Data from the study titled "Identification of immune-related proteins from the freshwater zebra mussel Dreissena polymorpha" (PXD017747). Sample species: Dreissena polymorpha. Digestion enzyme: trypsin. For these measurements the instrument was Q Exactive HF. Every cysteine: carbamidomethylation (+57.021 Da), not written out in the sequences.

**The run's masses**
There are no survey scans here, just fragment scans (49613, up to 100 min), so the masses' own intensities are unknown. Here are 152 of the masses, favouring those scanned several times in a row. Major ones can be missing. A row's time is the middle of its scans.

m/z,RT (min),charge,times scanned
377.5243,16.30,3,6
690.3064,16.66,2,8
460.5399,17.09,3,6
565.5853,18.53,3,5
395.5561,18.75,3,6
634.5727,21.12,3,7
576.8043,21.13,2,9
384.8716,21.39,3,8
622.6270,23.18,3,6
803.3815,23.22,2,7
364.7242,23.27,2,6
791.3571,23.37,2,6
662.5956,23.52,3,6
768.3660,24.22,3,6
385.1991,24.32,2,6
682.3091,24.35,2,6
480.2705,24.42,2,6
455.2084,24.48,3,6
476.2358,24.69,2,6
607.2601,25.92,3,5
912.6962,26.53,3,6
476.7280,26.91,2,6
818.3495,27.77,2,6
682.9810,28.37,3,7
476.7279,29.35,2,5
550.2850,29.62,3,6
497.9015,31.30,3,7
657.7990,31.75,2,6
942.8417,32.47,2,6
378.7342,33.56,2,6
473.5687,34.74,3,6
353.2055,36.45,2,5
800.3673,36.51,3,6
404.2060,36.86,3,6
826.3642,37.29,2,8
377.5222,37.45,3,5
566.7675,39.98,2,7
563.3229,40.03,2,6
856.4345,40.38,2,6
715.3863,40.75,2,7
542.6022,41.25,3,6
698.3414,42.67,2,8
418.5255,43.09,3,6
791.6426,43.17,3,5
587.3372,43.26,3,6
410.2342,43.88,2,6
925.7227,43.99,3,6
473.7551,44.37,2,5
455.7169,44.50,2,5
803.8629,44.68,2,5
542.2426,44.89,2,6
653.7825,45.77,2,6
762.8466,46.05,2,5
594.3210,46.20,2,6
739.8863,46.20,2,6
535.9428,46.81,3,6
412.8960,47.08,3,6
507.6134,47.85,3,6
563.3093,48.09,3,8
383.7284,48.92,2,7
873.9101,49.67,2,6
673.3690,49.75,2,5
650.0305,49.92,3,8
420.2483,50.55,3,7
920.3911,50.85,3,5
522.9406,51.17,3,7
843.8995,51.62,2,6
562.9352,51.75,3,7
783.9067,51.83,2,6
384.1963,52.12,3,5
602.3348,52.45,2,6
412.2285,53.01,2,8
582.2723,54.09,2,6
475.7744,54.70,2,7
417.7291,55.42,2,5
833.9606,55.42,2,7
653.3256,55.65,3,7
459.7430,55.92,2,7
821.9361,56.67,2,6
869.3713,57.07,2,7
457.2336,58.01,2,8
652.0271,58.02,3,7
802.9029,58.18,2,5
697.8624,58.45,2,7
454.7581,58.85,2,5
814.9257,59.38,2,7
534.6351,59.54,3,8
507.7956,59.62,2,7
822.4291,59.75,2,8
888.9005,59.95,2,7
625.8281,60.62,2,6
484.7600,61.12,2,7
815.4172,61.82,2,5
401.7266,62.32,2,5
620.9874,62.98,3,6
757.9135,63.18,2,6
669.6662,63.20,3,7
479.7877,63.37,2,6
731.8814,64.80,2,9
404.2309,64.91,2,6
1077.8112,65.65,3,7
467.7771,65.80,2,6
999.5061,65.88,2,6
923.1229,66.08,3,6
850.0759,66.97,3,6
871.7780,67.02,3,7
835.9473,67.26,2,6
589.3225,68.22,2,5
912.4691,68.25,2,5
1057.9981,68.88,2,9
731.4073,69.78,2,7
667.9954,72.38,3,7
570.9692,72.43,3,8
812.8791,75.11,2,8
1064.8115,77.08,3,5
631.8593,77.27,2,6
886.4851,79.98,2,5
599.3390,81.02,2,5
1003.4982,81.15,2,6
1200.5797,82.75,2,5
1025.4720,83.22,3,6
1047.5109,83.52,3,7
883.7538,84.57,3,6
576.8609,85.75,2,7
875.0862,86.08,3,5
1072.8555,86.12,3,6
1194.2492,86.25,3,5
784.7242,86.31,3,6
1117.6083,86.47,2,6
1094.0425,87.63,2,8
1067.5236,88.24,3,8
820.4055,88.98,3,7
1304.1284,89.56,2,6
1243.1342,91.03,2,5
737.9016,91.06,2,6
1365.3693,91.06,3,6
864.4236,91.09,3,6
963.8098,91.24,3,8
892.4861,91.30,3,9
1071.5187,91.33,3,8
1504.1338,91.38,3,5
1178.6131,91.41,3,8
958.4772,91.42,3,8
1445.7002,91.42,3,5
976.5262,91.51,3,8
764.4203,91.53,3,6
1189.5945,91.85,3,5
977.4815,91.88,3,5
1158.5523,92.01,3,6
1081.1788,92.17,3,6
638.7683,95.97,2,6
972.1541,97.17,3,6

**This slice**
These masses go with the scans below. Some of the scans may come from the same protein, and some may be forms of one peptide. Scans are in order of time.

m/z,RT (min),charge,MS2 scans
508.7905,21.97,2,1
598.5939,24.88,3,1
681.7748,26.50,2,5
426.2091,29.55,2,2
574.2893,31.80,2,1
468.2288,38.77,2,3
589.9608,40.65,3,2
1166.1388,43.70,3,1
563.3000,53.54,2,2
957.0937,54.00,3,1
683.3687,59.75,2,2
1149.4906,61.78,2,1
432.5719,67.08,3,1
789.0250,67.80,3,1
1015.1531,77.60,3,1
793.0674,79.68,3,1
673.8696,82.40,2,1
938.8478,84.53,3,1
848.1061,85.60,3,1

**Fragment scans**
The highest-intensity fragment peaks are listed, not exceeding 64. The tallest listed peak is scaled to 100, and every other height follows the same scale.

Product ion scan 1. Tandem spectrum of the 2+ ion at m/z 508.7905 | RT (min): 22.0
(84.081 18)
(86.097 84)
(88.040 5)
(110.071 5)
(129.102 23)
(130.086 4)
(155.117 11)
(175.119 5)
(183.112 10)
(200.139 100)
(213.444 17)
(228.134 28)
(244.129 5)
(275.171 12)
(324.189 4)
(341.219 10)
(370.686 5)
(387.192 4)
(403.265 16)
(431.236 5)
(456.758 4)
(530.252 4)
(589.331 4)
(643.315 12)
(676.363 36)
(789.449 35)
Peptide call: NLLSADKGAK
Match confidence: 99%
Explained peaks:
200.14 → a2
86.10 → imm. L/I
676.36 → y7
789.45 → y8
228.13 → b2
129.10 → y1-H2O
84.08 → imm. K-NH3
403.27 → y4
275.17 → y3
341.22 → b3
88.04 → imm. D
244.13 → int DK
589.33 → y6
130.09 → y1-NH3
324.19 → b3-NH3

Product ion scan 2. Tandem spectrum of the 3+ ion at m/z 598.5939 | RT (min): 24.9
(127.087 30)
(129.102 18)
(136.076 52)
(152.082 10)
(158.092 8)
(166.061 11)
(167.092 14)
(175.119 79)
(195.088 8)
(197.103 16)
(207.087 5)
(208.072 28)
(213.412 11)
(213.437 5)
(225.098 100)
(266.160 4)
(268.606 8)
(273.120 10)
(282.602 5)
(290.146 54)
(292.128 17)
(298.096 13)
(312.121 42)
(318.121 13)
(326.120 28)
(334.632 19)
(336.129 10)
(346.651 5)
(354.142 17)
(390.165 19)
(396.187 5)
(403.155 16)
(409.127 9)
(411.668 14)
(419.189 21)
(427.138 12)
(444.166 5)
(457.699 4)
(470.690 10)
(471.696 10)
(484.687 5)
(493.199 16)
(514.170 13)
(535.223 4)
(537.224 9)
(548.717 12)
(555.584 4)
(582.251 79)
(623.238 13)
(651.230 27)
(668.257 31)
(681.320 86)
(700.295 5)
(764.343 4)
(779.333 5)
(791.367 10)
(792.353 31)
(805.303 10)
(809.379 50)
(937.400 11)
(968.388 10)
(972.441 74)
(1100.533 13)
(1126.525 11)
Peptide call: unidentified

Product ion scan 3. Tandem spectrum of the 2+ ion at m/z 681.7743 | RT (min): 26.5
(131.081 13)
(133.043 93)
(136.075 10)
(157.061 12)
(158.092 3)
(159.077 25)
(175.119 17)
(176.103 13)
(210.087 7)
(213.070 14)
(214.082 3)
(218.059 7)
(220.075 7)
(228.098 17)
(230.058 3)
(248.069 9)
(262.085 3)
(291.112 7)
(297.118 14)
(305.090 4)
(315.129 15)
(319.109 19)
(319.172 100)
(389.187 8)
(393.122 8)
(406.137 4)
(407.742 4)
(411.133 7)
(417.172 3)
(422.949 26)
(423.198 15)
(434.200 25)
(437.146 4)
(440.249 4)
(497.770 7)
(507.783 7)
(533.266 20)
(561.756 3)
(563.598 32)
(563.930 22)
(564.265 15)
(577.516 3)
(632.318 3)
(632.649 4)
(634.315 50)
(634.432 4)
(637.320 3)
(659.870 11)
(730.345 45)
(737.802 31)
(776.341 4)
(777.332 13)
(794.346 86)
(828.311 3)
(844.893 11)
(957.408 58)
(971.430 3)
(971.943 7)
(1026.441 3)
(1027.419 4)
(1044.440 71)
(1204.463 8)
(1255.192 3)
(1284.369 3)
Peptide call: unidentified

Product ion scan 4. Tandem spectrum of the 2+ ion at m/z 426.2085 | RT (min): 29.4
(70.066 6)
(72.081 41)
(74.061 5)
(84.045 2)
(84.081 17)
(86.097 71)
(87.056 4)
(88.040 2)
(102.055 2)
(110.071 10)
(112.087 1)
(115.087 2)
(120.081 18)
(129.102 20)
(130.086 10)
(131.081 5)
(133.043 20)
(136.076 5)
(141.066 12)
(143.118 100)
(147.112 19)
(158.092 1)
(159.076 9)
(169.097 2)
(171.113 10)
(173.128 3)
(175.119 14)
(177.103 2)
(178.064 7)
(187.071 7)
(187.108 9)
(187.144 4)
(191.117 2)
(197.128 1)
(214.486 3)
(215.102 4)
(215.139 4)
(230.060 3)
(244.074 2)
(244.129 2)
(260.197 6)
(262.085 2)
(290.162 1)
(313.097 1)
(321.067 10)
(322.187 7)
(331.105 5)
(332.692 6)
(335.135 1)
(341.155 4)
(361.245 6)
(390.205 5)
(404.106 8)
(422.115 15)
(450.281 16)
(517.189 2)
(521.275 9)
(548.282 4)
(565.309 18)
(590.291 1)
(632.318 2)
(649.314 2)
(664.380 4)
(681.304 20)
Peptide call: GLCCTLK
Match confidence: 85%
Explained peaks:
143.12 → a2
86.10 → imm. L/I
133.04 → imm. C(cam)
681.30 → y5
129.10 → y1-H2O
147.11 → y1
84.08 → imm. K-NH3
422.12 → int CCT
171.11 → b2
130.09 → y1-NH3
321.07 → int CC
521.28 → y4
404.11 → int CCT-H2O
361.25 → y3
260.20 → y2
74.06 → imm. T
215.14 → int TL
187.14 → int TL-CO
341.16 → y5^2
244.07 → int CT-H2O
262.09 → int CT
197.13 → int TL-H2O

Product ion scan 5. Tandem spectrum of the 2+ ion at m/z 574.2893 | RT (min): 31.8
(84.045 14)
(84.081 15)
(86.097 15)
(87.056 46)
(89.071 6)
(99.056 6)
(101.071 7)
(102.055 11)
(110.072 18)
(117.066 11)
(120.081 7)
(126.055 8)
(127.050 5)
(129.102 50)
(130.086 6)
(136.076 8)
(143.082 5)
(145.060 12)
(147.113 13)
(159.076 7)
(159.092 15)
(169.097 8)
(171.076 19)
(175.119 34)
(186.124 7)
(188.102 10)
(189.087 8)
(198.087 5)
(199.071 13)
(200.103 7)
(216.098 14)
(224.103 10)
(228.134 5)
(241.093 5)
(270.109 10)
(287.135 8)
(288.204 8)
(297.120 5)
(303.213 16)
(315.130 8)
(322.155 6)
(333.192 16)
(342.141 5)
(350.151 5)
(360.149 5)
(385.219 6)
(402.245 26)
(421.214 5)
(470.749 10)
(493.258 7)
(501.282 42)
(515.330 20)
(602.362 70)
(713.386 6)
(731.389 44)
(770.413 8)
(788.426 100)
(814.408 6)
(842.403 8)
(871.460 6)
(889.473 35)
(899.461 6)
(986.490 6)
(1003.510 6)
Peptide call: GSNTGESINIR
Match confidence: 99%
Explained peaks:
788.43 → y7
602.36 → y5
87.06 → imm. N
889.47 → y8
175.12 → y1
402.25 → y3
515.33 → y4
86.10 → imm. L/I
216.10 → int NT
84.05 → imm. E-H2O
145.06 → b2
102.06 → imm. E
117.07 → a2
188.10 → int NT-CO
770.41 → y7-H2O
288.20 → y2
493.26 → y9-H2O^2
159.08 → int TG
986.49 → y9-NH3
385.22 → y3-NH3
871.46 → y8-H2O
1003.51 → y9
127.05 → b2-H2O
241.09 → b3-H2O
342.14 → b4-H2O
228.13 → int IN
360.15 → b4
198.09 → int NT-H2O

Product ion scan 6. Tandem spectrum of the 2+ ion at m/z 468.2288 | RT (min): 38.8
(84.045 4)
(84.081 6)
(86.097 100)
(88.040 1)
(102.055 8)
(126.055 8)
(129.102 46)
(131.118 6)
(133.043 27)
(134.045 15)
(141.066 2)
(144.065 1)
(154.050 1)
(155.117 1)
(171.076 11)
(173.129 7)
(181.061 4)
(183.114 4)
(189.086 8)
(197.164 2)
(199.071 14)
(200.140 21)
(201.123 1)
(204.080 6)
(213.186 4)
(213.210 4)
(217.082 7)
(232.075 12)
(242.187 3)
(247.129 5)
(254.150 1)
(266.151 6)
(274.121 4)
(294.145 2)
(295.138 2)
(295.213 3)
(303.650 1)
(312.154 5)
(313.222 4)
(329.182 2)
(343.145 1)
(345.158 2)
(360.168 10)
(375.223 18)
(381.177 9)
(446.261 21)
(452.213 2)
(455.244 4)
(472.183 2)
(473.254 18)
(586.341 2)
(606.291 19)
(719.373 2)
Peptide call: TDLCEAVK
Match confidence: 45%
Explained peaks:
86.10 → imm. L/I
129.10 → y1-H2O
133.04 → imm. C(cam)
446.26 → y4
606.29 → y5
199.07 → b2-H2O
102.06 → imm. E
189.09 → a2
217.08 → b2
84.08 → imm. K-NH3
312.15 → b3-H2O
84.05 → imm. E-H2O
472.18 → b4-H2O
719.37 → y6
295.14 → y5-NH3^2
303.65 → y5^2
88.04 → imm. D

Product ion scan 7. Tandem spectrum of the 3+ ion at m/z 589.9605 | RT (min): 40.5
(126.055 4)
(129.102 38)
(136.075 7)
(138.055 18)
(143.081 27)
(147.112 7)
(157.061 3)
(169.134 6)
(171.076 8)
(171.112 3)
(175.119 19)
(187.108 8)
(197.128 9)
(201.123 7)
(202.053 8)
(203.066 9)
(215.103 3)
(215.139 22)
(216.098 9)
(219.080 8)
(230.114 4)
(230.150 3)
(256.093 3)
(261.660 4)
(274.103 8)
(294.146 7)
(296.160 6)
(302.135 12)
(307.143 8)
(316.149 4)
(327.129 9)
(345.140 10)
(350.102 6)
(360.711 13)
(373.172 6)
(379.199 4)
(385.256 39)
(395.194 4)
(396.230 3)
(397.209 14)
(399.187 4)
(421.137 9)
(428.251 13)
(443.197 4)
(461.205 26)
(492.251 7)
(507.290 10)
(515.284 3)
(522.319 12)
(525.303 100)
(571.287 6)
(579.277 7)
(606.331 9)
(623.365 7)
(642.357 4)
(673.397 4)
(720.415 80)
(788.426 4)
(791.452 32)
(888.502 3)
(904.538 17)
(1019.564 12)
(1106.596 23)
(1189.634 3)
Peptide call: AASDVAM[Oxidation]SDLAPTHPIR
Match confidence: 99%
Explained peaks:
720.42 → y6
385.26 → y3
791.45 → y7
143.08 → b2
1106.60 → y10
175.12 → y1
904.54 → y8
397.21 → int DLAP
360.71 → y6^2
1019.56 → y9
522.32 → y4
302.14 → int SDV
345.14 → b4
606.33 → y5-NH3
203.07 → int SD
327.13 → b4-H2O
421.14 → int AM[Oxidation]SD
219.08 → int AM[Oxidation]
274.10 → int ASD
187.11 → int DV-CO
623.37 → y5
350.10 → int M[Oxidation]SD
373.17 → int ASDV
230.11 → b3
316.15 → int SDL
261.66 → y4^2
215.10 → int DV
1189.63 → y11-CH4SO
256.09 → int ASD-H2O
396.23 → y7^2
171.11 → int VA

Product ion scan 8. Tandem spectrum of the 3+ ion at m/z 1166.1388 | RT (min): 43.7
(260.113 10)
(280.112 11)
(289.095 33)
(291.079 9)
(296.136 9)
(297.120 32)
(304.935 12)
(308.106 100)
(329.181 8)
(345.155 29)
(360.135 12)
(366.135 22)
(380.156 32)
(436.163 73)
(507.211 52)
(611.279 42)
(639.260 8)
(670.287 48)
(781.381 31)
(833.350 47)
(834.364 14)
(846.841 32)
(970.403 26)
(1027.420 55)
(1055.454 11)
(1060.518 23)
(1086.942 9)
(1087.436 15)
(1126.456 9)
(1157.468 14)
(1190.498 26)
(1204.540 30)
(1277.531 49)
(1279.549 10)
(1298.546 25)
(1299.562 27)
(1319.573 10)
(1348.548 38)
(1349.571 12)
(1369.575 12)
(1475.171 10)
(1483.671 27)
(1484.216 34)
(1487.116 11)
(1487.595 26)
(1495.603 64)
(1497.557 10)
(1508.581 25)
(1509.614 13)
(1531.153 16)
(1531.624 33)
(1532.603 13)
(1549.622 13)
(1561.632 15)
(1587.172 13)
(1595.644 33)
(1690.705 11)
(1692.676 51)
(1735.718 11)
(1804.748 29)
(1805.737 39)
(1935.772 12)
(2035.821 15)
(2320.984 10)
Peptide call: FCQAPSNVRPCEDENPSCASYGHYYCEAK
Match confidence: 99%
Explained peaks:
308.11 → b2
436.16 → b3
1495.60 → b25^2
1027.42 → y8
507.21 → b4
1692.68 → y14
1277.53 → y10
670.29 → y5
833.35 → y6
1805.74 → b15+i
1348.55 → y11
1595.64 → y13
289.10 → int CQ
846.84 → y14^2
1804.75 → b15
1299.56 → b11-H2O
970.40 → y7
1190.50 → y9
1508.58 → y12
1060.52 → b9
1531.15 → y26^2
1561.63 → b13
360.14 → int CQA
1935.77 → y16
280.11 → a2
1690.71 → b14
1487.12 → b25-NH3^2
639.26 → y10^2
329.18 → y3-H2O

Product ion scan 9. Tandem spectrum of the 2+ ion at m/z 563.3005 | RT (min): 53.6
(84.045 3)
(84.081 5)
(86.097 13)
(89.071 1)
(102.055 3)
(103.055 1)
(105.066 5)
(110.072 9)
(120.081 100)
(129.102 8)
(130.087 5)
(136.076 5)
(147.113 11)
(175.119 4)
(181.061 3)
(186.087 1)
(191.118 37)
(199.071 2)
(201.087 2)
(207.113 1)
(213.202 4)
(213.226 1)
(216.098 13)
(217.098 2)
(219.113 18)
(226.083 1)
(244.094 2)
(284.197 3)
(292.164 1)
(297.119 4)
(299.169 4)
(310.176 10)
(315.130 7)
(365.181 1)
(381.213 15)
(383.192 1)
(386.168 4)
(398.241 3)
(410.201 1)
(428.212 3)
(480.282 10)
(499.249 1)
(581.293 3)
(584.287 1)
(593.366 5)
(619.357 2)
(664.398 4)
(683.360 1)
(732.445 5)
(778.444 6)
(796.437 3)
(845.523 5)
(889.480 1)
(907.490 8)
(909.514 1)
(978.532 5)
Peptide call: FAENALVAYK
Match confidence: 99%
Explained peaks:
120.08 → imm. F
191.12 → a2
219.11 → b2
381.21 → y3
216.10 → int EN-CO
86.10 → imm. L/I
147.11 → y1
480.28 → y4
310.18 → y2
129.10 → y1-H2O
907.49 → y8
315.13 → int AEN
778.44 → y7
978.53 → y9
84.08 → imm. K-NH3
136.08 → imm. Y
593.37 → y5
130.09 → y1-NH3
299.17 → int NAL
297.12 → int AEN-H2O
664.40 → y6
386.17 → int AENA
284.20 → int ALV
102.06 → imm. E
84.05 → imm. E-H2O
428.21 → int ENAL
398.24 → int NALV
244.09 → int EN
201.09 → int AE
226.08 → int EN-H2O
889.48 → y8-H2O
292.16 → y2-H2O
186.09 → int NA

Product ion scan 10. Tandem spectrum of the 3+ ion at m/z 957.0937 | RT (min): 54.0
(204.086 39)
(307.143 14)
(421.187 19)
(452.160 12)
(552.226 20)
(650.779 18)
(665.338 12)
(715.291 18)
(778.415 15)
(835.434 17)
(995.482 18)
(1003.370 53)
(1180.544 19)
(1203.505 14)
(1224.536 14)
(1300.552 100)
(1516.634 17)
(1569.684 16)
Peptide call: IVGNHSGLGCGQTATDPSICQYMNCK selected as M+1
Match confidence: 99%
Explained peaks:
1300.55 → y10
1003.37 → y7
552.23 → y4
1180.54 → b12
421.19 → y3
995.48 → b10
715.29 → y5
650.78 → y10^2
835.43 → b9
1516.63 → y12
778.42 → b8
1203.51 → y9
1224.54 → b23^2
307.14 → y2
452.16 → int CQY
665.34 → b7

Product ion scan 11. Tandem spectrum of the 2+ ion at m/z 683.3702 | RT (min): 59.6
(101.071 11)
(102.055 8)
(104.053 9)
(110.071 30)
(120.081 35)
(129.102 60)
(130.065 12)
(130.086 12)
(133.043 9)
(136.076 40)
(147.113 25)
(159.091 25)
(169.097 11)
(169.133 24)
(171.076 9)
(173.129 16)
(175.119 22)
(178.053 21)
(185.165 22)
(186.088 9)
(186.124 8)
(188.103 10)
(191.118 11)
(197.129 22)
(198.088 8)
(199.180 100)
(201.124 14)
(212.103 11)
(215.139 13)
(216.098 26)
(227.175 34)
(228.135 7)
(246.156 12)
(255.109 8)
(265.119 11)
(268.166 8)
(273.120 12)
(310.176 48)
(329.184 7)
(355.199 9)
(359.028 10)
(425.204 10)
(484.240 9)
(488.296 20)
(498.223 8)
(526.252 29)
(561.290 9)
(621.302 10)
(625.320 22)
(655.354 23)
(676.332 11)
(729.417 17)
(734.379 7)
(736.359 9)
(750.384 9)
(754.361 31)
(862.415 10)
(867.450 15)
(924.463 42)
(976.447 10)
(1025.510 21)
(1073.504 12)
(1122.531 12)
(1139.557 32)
Peptide call: LLNTGIEVTDYK
Match confidence: 99%
Explained peaks:
199.18 → a2
129.10 → y1-H2O
310.18 → y2
924.46 → y8
136.08 → imm. Y
227.18 → b2
1139.56 → y10
754.36 → y6
526.25 → y4
216.10 → int NT
147.11 → y1
625.32 → y5
1025.51 → y9
173.13 → int VT-CO
867.45 → y7
201.12 → int VT
130.09 → y1-NH3
1122.53 → y10-NH3
273.12 → int NTG
188.10 → int NT-CO
425.20 → y3
102.06 → imm. E
198.09 → int NT-H2O
255.11 → int NTG-H2O
329.18 → int LNT
228.14 → int LN

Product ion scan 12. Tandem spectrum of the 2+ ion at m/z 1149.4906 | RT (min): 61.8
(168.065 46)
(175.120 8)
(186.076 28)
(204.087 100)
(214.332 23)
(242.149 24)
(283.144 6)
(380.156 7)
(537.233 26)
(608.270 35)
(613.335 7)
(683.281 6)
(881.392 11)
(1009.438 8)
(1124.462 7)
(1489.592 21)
Peptide call: AAVYFEQSDYDQCIATCEK
Match confidence: 90%
Explained peaks:
608.27 → y5
537.23 → y4
242.15 → b3
1489.59 → y12
881.39 → y7
1009.44 → y8
1124.46 → y9

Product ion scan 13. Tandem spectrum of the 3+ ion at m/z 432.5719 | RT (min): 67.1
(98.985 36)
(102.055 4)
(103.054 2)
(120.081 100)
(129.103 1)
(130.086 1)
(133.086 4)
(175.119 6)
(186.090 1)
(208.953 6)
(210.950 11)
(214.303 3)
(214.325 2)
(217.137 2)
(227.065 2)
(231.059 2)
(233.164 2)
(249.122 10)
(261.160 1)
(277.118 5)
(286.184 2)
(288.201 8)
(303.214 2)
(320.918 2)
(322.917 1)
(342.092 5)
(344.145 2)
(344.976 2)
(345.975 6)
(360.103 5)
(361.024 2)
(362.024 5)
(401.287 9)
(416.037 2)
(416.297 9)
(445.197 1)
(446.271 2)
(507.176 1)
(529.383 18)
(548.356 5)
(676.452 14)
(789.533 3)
Peptide call: FEDDLFLIRK
Match confidence: 99%
Explained peaks:
120.08 → imm. F
529.38 → y4
676.45 → y5
249.12 → a2
416.30 → y3
277.12 → b2
342.09 → int EDD-H2O
360.10 → int EDD
102.06 → imm. E
789.53 → y6
344.15 → int DDL
303.21 → y2
233.16 → int LF-CO
286.18 → y2-NH3
231.06 → int DD
261.16 → int LF
129.10 → y1-H2O
507.18 → b4
130.09 → y1-NH3

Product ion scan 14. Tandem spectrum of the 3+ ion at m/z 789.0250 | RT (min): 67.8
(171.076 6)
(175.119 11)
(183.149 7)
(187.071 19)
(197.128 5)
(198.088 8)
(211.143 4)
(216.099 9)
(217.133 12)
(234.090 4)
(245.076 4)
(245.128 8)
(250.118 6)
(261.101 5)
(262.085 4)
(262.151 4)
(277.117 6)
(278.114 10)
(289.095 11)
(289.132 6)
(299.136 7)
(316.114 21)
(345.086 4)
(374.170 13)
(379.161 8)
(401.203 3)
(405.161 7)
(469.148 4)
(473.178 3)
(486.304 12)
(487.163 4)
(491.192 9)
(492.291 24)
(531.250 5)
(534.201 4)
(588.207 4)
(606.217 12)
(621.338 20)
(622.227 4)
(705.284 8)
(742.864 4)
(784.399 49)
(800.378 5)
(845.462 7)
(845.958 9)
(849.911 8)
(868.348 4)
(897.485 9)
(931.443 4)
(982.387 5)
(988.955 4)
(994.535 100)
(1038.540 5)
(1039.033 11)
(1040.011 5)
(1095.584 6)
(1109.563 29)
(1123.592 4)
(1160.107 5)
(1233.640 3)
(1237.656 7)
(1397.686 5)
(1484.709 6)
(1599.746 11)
Peptide call: AGCTNYVDSCKDPIYEGFLR
Match confidence: 99%
Explained peaks:
994.54 → y8
784.40 → y6
1109.56 → y9
492.29 → y4
621.34 → y5
187.07 → int EG
289.10 → b3
175.12 → y1
1599.75 → y13
278.11 → int NY
216.10 → int TN
491.19 → int DSCK
897.49 → y7
379.16 → int TNY
849.91 → y14^2
198.09 → int TN-H2O
1237.66 → y10
183.15 → int PI-CO
289.13 → int CK
250.12 → int NY-CO
1484.71 → y12
261.10 → a3
800.38 → y13^2
1397.69 → y11
211.14 → int PI
742.86 → y12^2
931.44 → y15^2
487.16 → b5-NH3
234.09 → int CT-CO
262.09 → int CT

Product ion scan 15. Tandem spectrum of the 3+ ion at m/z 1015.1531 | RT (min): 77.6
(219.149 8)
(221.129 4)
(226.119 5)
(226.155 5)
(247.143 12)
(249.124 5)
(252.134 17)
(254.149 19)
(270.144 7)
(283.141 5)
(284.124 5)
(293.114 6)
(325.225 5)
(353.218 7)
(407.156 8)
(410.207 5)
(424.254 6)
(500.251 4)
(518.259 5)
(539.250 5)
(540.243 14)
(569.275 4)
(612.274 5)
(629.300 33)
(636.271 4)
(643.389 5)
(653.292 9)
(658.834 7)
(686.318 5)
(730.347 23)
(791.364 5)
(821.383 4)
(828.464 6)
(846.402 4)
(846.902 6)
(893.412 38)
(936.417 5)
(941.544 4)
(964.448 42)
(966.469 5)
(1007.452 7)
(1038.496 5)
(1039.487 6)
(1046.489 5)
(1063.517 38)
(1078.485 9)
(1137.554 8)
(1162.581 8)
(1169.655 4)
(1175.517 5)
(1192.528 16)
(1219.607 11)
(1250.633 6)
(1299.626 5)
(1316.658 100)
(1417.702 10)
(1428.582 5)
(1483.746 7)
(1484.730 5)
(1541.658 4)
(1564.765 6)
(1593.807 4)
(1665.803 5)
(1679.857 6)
Peptide call: unassigned

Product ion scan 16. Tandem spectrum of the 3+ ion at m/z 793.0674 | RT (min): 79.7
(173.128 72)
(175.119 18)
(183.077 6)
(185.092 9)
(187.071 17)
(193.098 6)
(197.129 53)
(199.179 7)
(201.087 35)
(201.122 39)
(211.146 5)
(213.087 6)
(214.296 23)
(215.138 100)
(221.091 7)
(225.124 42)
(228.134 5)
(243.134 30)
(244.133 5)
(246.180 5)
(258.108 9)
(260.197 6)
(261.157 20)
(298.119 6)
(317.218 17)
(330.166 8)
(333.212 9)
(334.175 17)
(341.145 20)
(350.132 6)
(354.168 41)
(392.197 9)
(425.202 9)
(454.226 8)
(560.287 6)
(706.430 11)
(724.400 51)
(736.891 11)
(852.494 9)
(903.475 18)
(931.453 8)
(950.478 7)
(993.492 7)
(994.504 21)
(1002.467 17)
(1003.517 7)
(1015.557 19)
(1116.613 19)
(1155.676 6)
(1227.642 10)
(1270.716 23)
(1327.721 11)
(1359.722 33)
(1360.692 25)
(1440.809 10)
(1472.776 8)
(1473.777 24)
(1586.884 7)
Peptide call: ELEAEGYIIDQTYKPFFSVK
Match confidence: 99%
Explained peaks:
215.14 → a2
724.40 → y6
225.12 → b2-H2O
354.17 → b3-H2O
243.13 → b2
994.50 → y17-H2O^2
1015.56 → y8
1116.61 → y9
903.48 → y15^2
334.18 → int GYI
736.89 → y12^2
1227.64 → y10-NH3
258.11 → int AEG
425.20 → b4-H2O
392.20 → int PFF
852.49 → y7
333.21 → y3
1472.78 → y12
1003.52 → y17^2
350.13 → int EGY
246.18 → y2

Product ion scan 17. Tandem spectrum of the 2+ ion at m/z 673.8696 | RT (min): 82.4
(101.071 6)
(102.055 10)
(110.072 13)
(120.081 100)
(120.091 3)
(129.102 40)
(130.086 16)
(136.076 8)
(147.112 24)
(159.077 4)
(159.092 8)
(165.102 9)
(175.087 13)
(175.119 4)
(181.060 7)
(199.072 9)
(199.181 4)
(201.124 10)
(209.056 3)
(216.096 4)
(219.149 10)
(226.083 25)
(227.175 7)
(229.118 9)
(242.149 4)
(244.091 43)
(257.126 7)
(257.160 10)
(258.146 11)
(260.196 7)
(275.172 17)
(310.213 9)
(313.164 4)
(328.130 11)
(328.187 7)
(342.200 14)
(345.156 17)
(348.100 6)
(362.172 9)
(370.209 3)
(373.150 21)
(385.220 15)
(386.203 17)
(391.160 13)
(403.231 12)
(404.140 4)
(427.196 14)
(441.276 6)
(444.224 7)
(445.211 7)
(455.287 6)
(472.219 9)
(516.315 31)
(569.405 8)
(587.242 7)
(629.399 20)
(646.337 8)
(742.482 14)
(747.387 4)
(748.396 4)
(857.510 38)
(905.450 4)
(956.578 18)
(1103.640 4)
Peptide call: ENFVN[Deamidated]IILQQK
Match confidence: 99%
Explained peaks:
120.08 → imm. F
244.09 → b2
129.10 → y1-H2O
857.51 → y7
516.32 → y4
226.08 → b2-H2O
147.11 → y1
373.15 → b3-H2O
629.40 → y5
956.58 → y8
386.20 → y3-NH3
275.17 → y2
130.09 → y1-NH3
385.22 → y3-H2O
742.48 → y6
342.20 → int N[Deamidated]II
391.16 → b3
403.23 → y3
258.15 → y2-NH3
201.12 → int N[Deamidated]I-CO
102.06 → a1
257.16 → y2-H2O
472.22 → b4-H2O
362.17 → int FVN[Deamidated]
229.12 → int N[Deamidated]I
328.19 → int VN[Deamidated]I
587.24 → b5-H2O
257.13 → int QQ
227.18 → int II
101.07 → imm. Q
455.29 → int N[Deamidated]IIL
199.18 → int II-CO
242.15 → int LQ
1103.64 → y9
216.10 → a2
370.21 → int LQQ

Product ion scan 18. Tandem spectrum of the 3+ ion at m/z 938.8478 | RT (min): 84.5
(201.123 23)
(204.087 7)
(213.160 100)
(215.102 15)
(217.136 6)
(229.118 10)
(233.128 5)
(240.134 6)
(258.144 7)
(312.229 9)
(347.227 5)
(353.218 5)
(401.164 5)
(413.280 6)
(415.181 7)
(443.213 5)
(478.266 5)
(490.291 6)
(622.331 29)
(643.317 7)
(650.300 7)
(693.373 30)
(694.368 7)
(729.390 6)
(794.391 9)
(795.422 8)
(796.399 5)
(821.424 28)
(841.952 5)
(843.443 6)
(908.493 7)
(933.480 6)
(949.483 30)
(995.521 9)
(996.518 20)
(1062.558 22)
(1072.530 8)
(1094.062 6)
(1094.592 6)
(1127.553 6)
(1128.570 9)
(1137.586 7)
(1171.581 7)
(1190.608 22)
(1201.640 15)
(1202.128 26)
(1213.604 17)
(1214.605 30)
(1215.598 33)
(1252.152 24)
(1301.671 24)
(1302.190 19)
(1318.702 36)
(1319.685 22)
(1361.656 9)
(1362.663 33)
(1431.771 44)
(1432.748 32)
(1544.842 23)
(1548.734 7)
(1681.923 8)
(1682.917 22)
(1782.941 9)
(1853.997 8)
Peptide call: VLVTGASGYIATHIIQQLQQAGYQVR
Match confidence: 99%
Explained peaks:
213.16 → b2
1431.77 → y12
1318.70 → y11
949.48 → y8
693.37 → y6
622.33 → y5
821.42 → y7
1301.67 → y24^2
1252.15 → y23^2
1544.84 → y13
201.12 → int VT
1062.56 → y9
1190.61 → y10
1201.64 → y22^2
312.23 → b3
1782.94 → y15
1681.92 → y14
1854.00 → y16
1137.59 → y20^2
258.14 → int VTG
413.28 → b4
240.13 → int VTG-H2O

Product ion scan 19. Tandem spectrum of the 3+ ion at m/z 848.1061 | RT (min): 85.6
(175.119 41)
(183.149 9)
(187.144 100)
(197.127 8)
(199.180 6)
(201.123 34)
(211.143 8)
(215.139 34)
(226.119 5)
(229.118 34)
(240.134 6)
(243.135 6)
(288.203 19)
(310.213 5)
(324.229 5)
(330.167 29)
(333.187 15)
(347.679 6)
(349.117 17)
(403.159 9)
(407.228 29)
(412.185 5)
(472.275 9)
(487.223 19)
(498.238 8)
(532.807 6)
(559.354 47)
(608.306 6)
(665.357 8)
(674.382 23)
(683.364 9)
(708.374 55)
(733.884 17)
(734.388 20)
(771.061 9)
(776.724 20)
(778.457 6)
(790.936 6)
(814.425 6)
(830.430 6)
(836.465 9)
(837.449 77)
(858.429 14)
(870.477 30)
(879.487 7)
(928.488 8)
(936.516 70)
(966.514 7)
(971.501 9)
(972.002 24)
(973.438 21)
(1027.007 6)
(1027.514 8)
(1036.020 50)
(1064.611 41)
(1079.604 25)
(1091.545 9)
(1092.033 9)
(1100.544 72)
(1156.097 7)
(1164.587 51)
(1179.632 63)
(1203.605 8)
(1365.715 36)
Peptide call: TLKEESDIFREDISTLFTELR
Match confidence: 99%
Explained peaks:
187.14 → a2
1100.54 → y18^2
1164.59 → y19^2
1036.02 → y17^2
175.12 → y1
215.14 → b2
870.48 → y14^2
1079.60 → y9
776.72 → y19^3
288.20 → y2
333.19 → y5^2
472.28 → b4
1092.03 → y18-NH3^2
971.50 → y16^2
1091.55 → y18-H2O^2
197.13 → b2-H2O
1027.51 → y17-NH3^2
665.36 → y5
966.51 → y8
879.49 → y7
778.46 → y6
814.43 → y20^3
1027.01 → y17-H2O^2

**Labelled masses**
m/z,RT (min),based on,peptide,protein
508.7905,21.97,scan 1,NLLSADKGAK,"Aconitate hydratase, mitochondrial (A0A9D4RML8)"
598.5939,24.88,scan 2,unassigned,-
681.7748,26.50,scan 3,unassigned,-
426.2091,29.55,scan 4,GLCCTLK,Uncharacterized protein (A0A9D4K0X2)
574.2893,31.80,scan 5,GSNTGESINIR,a variant or close relative of Uncharacterized protein (A0A9D4K0X2)
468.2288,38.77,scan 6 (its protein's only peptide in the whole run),TDLCEAVK (only a guess),"Kelch repeat-containing protein (A0A9D4L5F9), if the peptide is right (rests on one peptide)"
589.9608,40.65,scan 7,AASDVAM[Oxidation]SDLAPTHPIR,14-3-3 protein epsilon (A0A9D4S663)
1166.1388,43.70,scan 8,FCQAPSNVRPCEDENPSCASYGHYYCEAK,Uncharacterized protein (A0A9D4K0X2)
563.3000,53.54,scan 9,FAENALVAYK,14-3-3 protein epsilon (A0A9D4S663)
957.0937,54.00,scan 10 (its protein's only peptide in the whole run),IVGNHSGLGCGQTATDPSICQYMNCK selected as M+1,Peptidase M12B domain-containing protein (A0A9D4IRC1) (rests on one peptide)
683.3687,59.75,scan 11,LLNTGIEVTDYK,Uncharacterized protein (A0A9D4K0X2)
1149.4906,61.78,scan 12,AAVYFEQSDYDQCIATCEK,STI1/HOP DP domain-containing protein (A0A9D4QVU0)
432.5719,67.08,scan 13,FEDDLFLIRK,Fibrinogen C-terminal domain-containing protein (A0A9D4F8G9)
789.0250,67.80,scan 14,AGCTNYVDSCKDPIYEGFLR,Uncharacterized protein (A0A9D4K0X2)
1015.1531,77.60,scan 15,unassigned,-
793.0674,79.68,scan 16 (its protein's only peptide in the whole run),ELEAEGYIIDQTYKPFFSVK,UBA domain-containing protein (A0A9D4MZT0) (rests on one peptide)
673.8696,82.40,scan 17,ENFVN[Deamidated]IILQQK,Fibrinogen C-terminal domain-containing protein (A0A9D4F8G9)
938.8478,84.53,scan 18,VLVTGASGYIATHIIQQLQQAGYQVR,NAD-dependent epimerase/dehydratase domain-containing protein (A0A9D4MLH6)
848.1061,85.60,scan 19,TLKEESDIFREDISTLFTELR,Fibrinogen C-terminal domain-containing protein (A0A9D4F8G9)

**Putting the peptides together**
- Scans 4, 5, 8, 11 and 14: 5 peptides of Uncharacterized protein (DPMN_103554, A0A9D4K0X2) or of its close relatives.
- Scans 7 and 9: 2 peptides of 14-3-3 protein epsilon (DPMN_015443, A0A9D4S663). These scans cover residues 144-170 of its 257 residues.
- Scans 13, 17 and 19: 3 peptides of Fibrinogen C-terminal domain-containing protein (DPMN_145470, A0A9D4F8G9). These scans cover residues 33-63 and 191-201 of its 529 residues.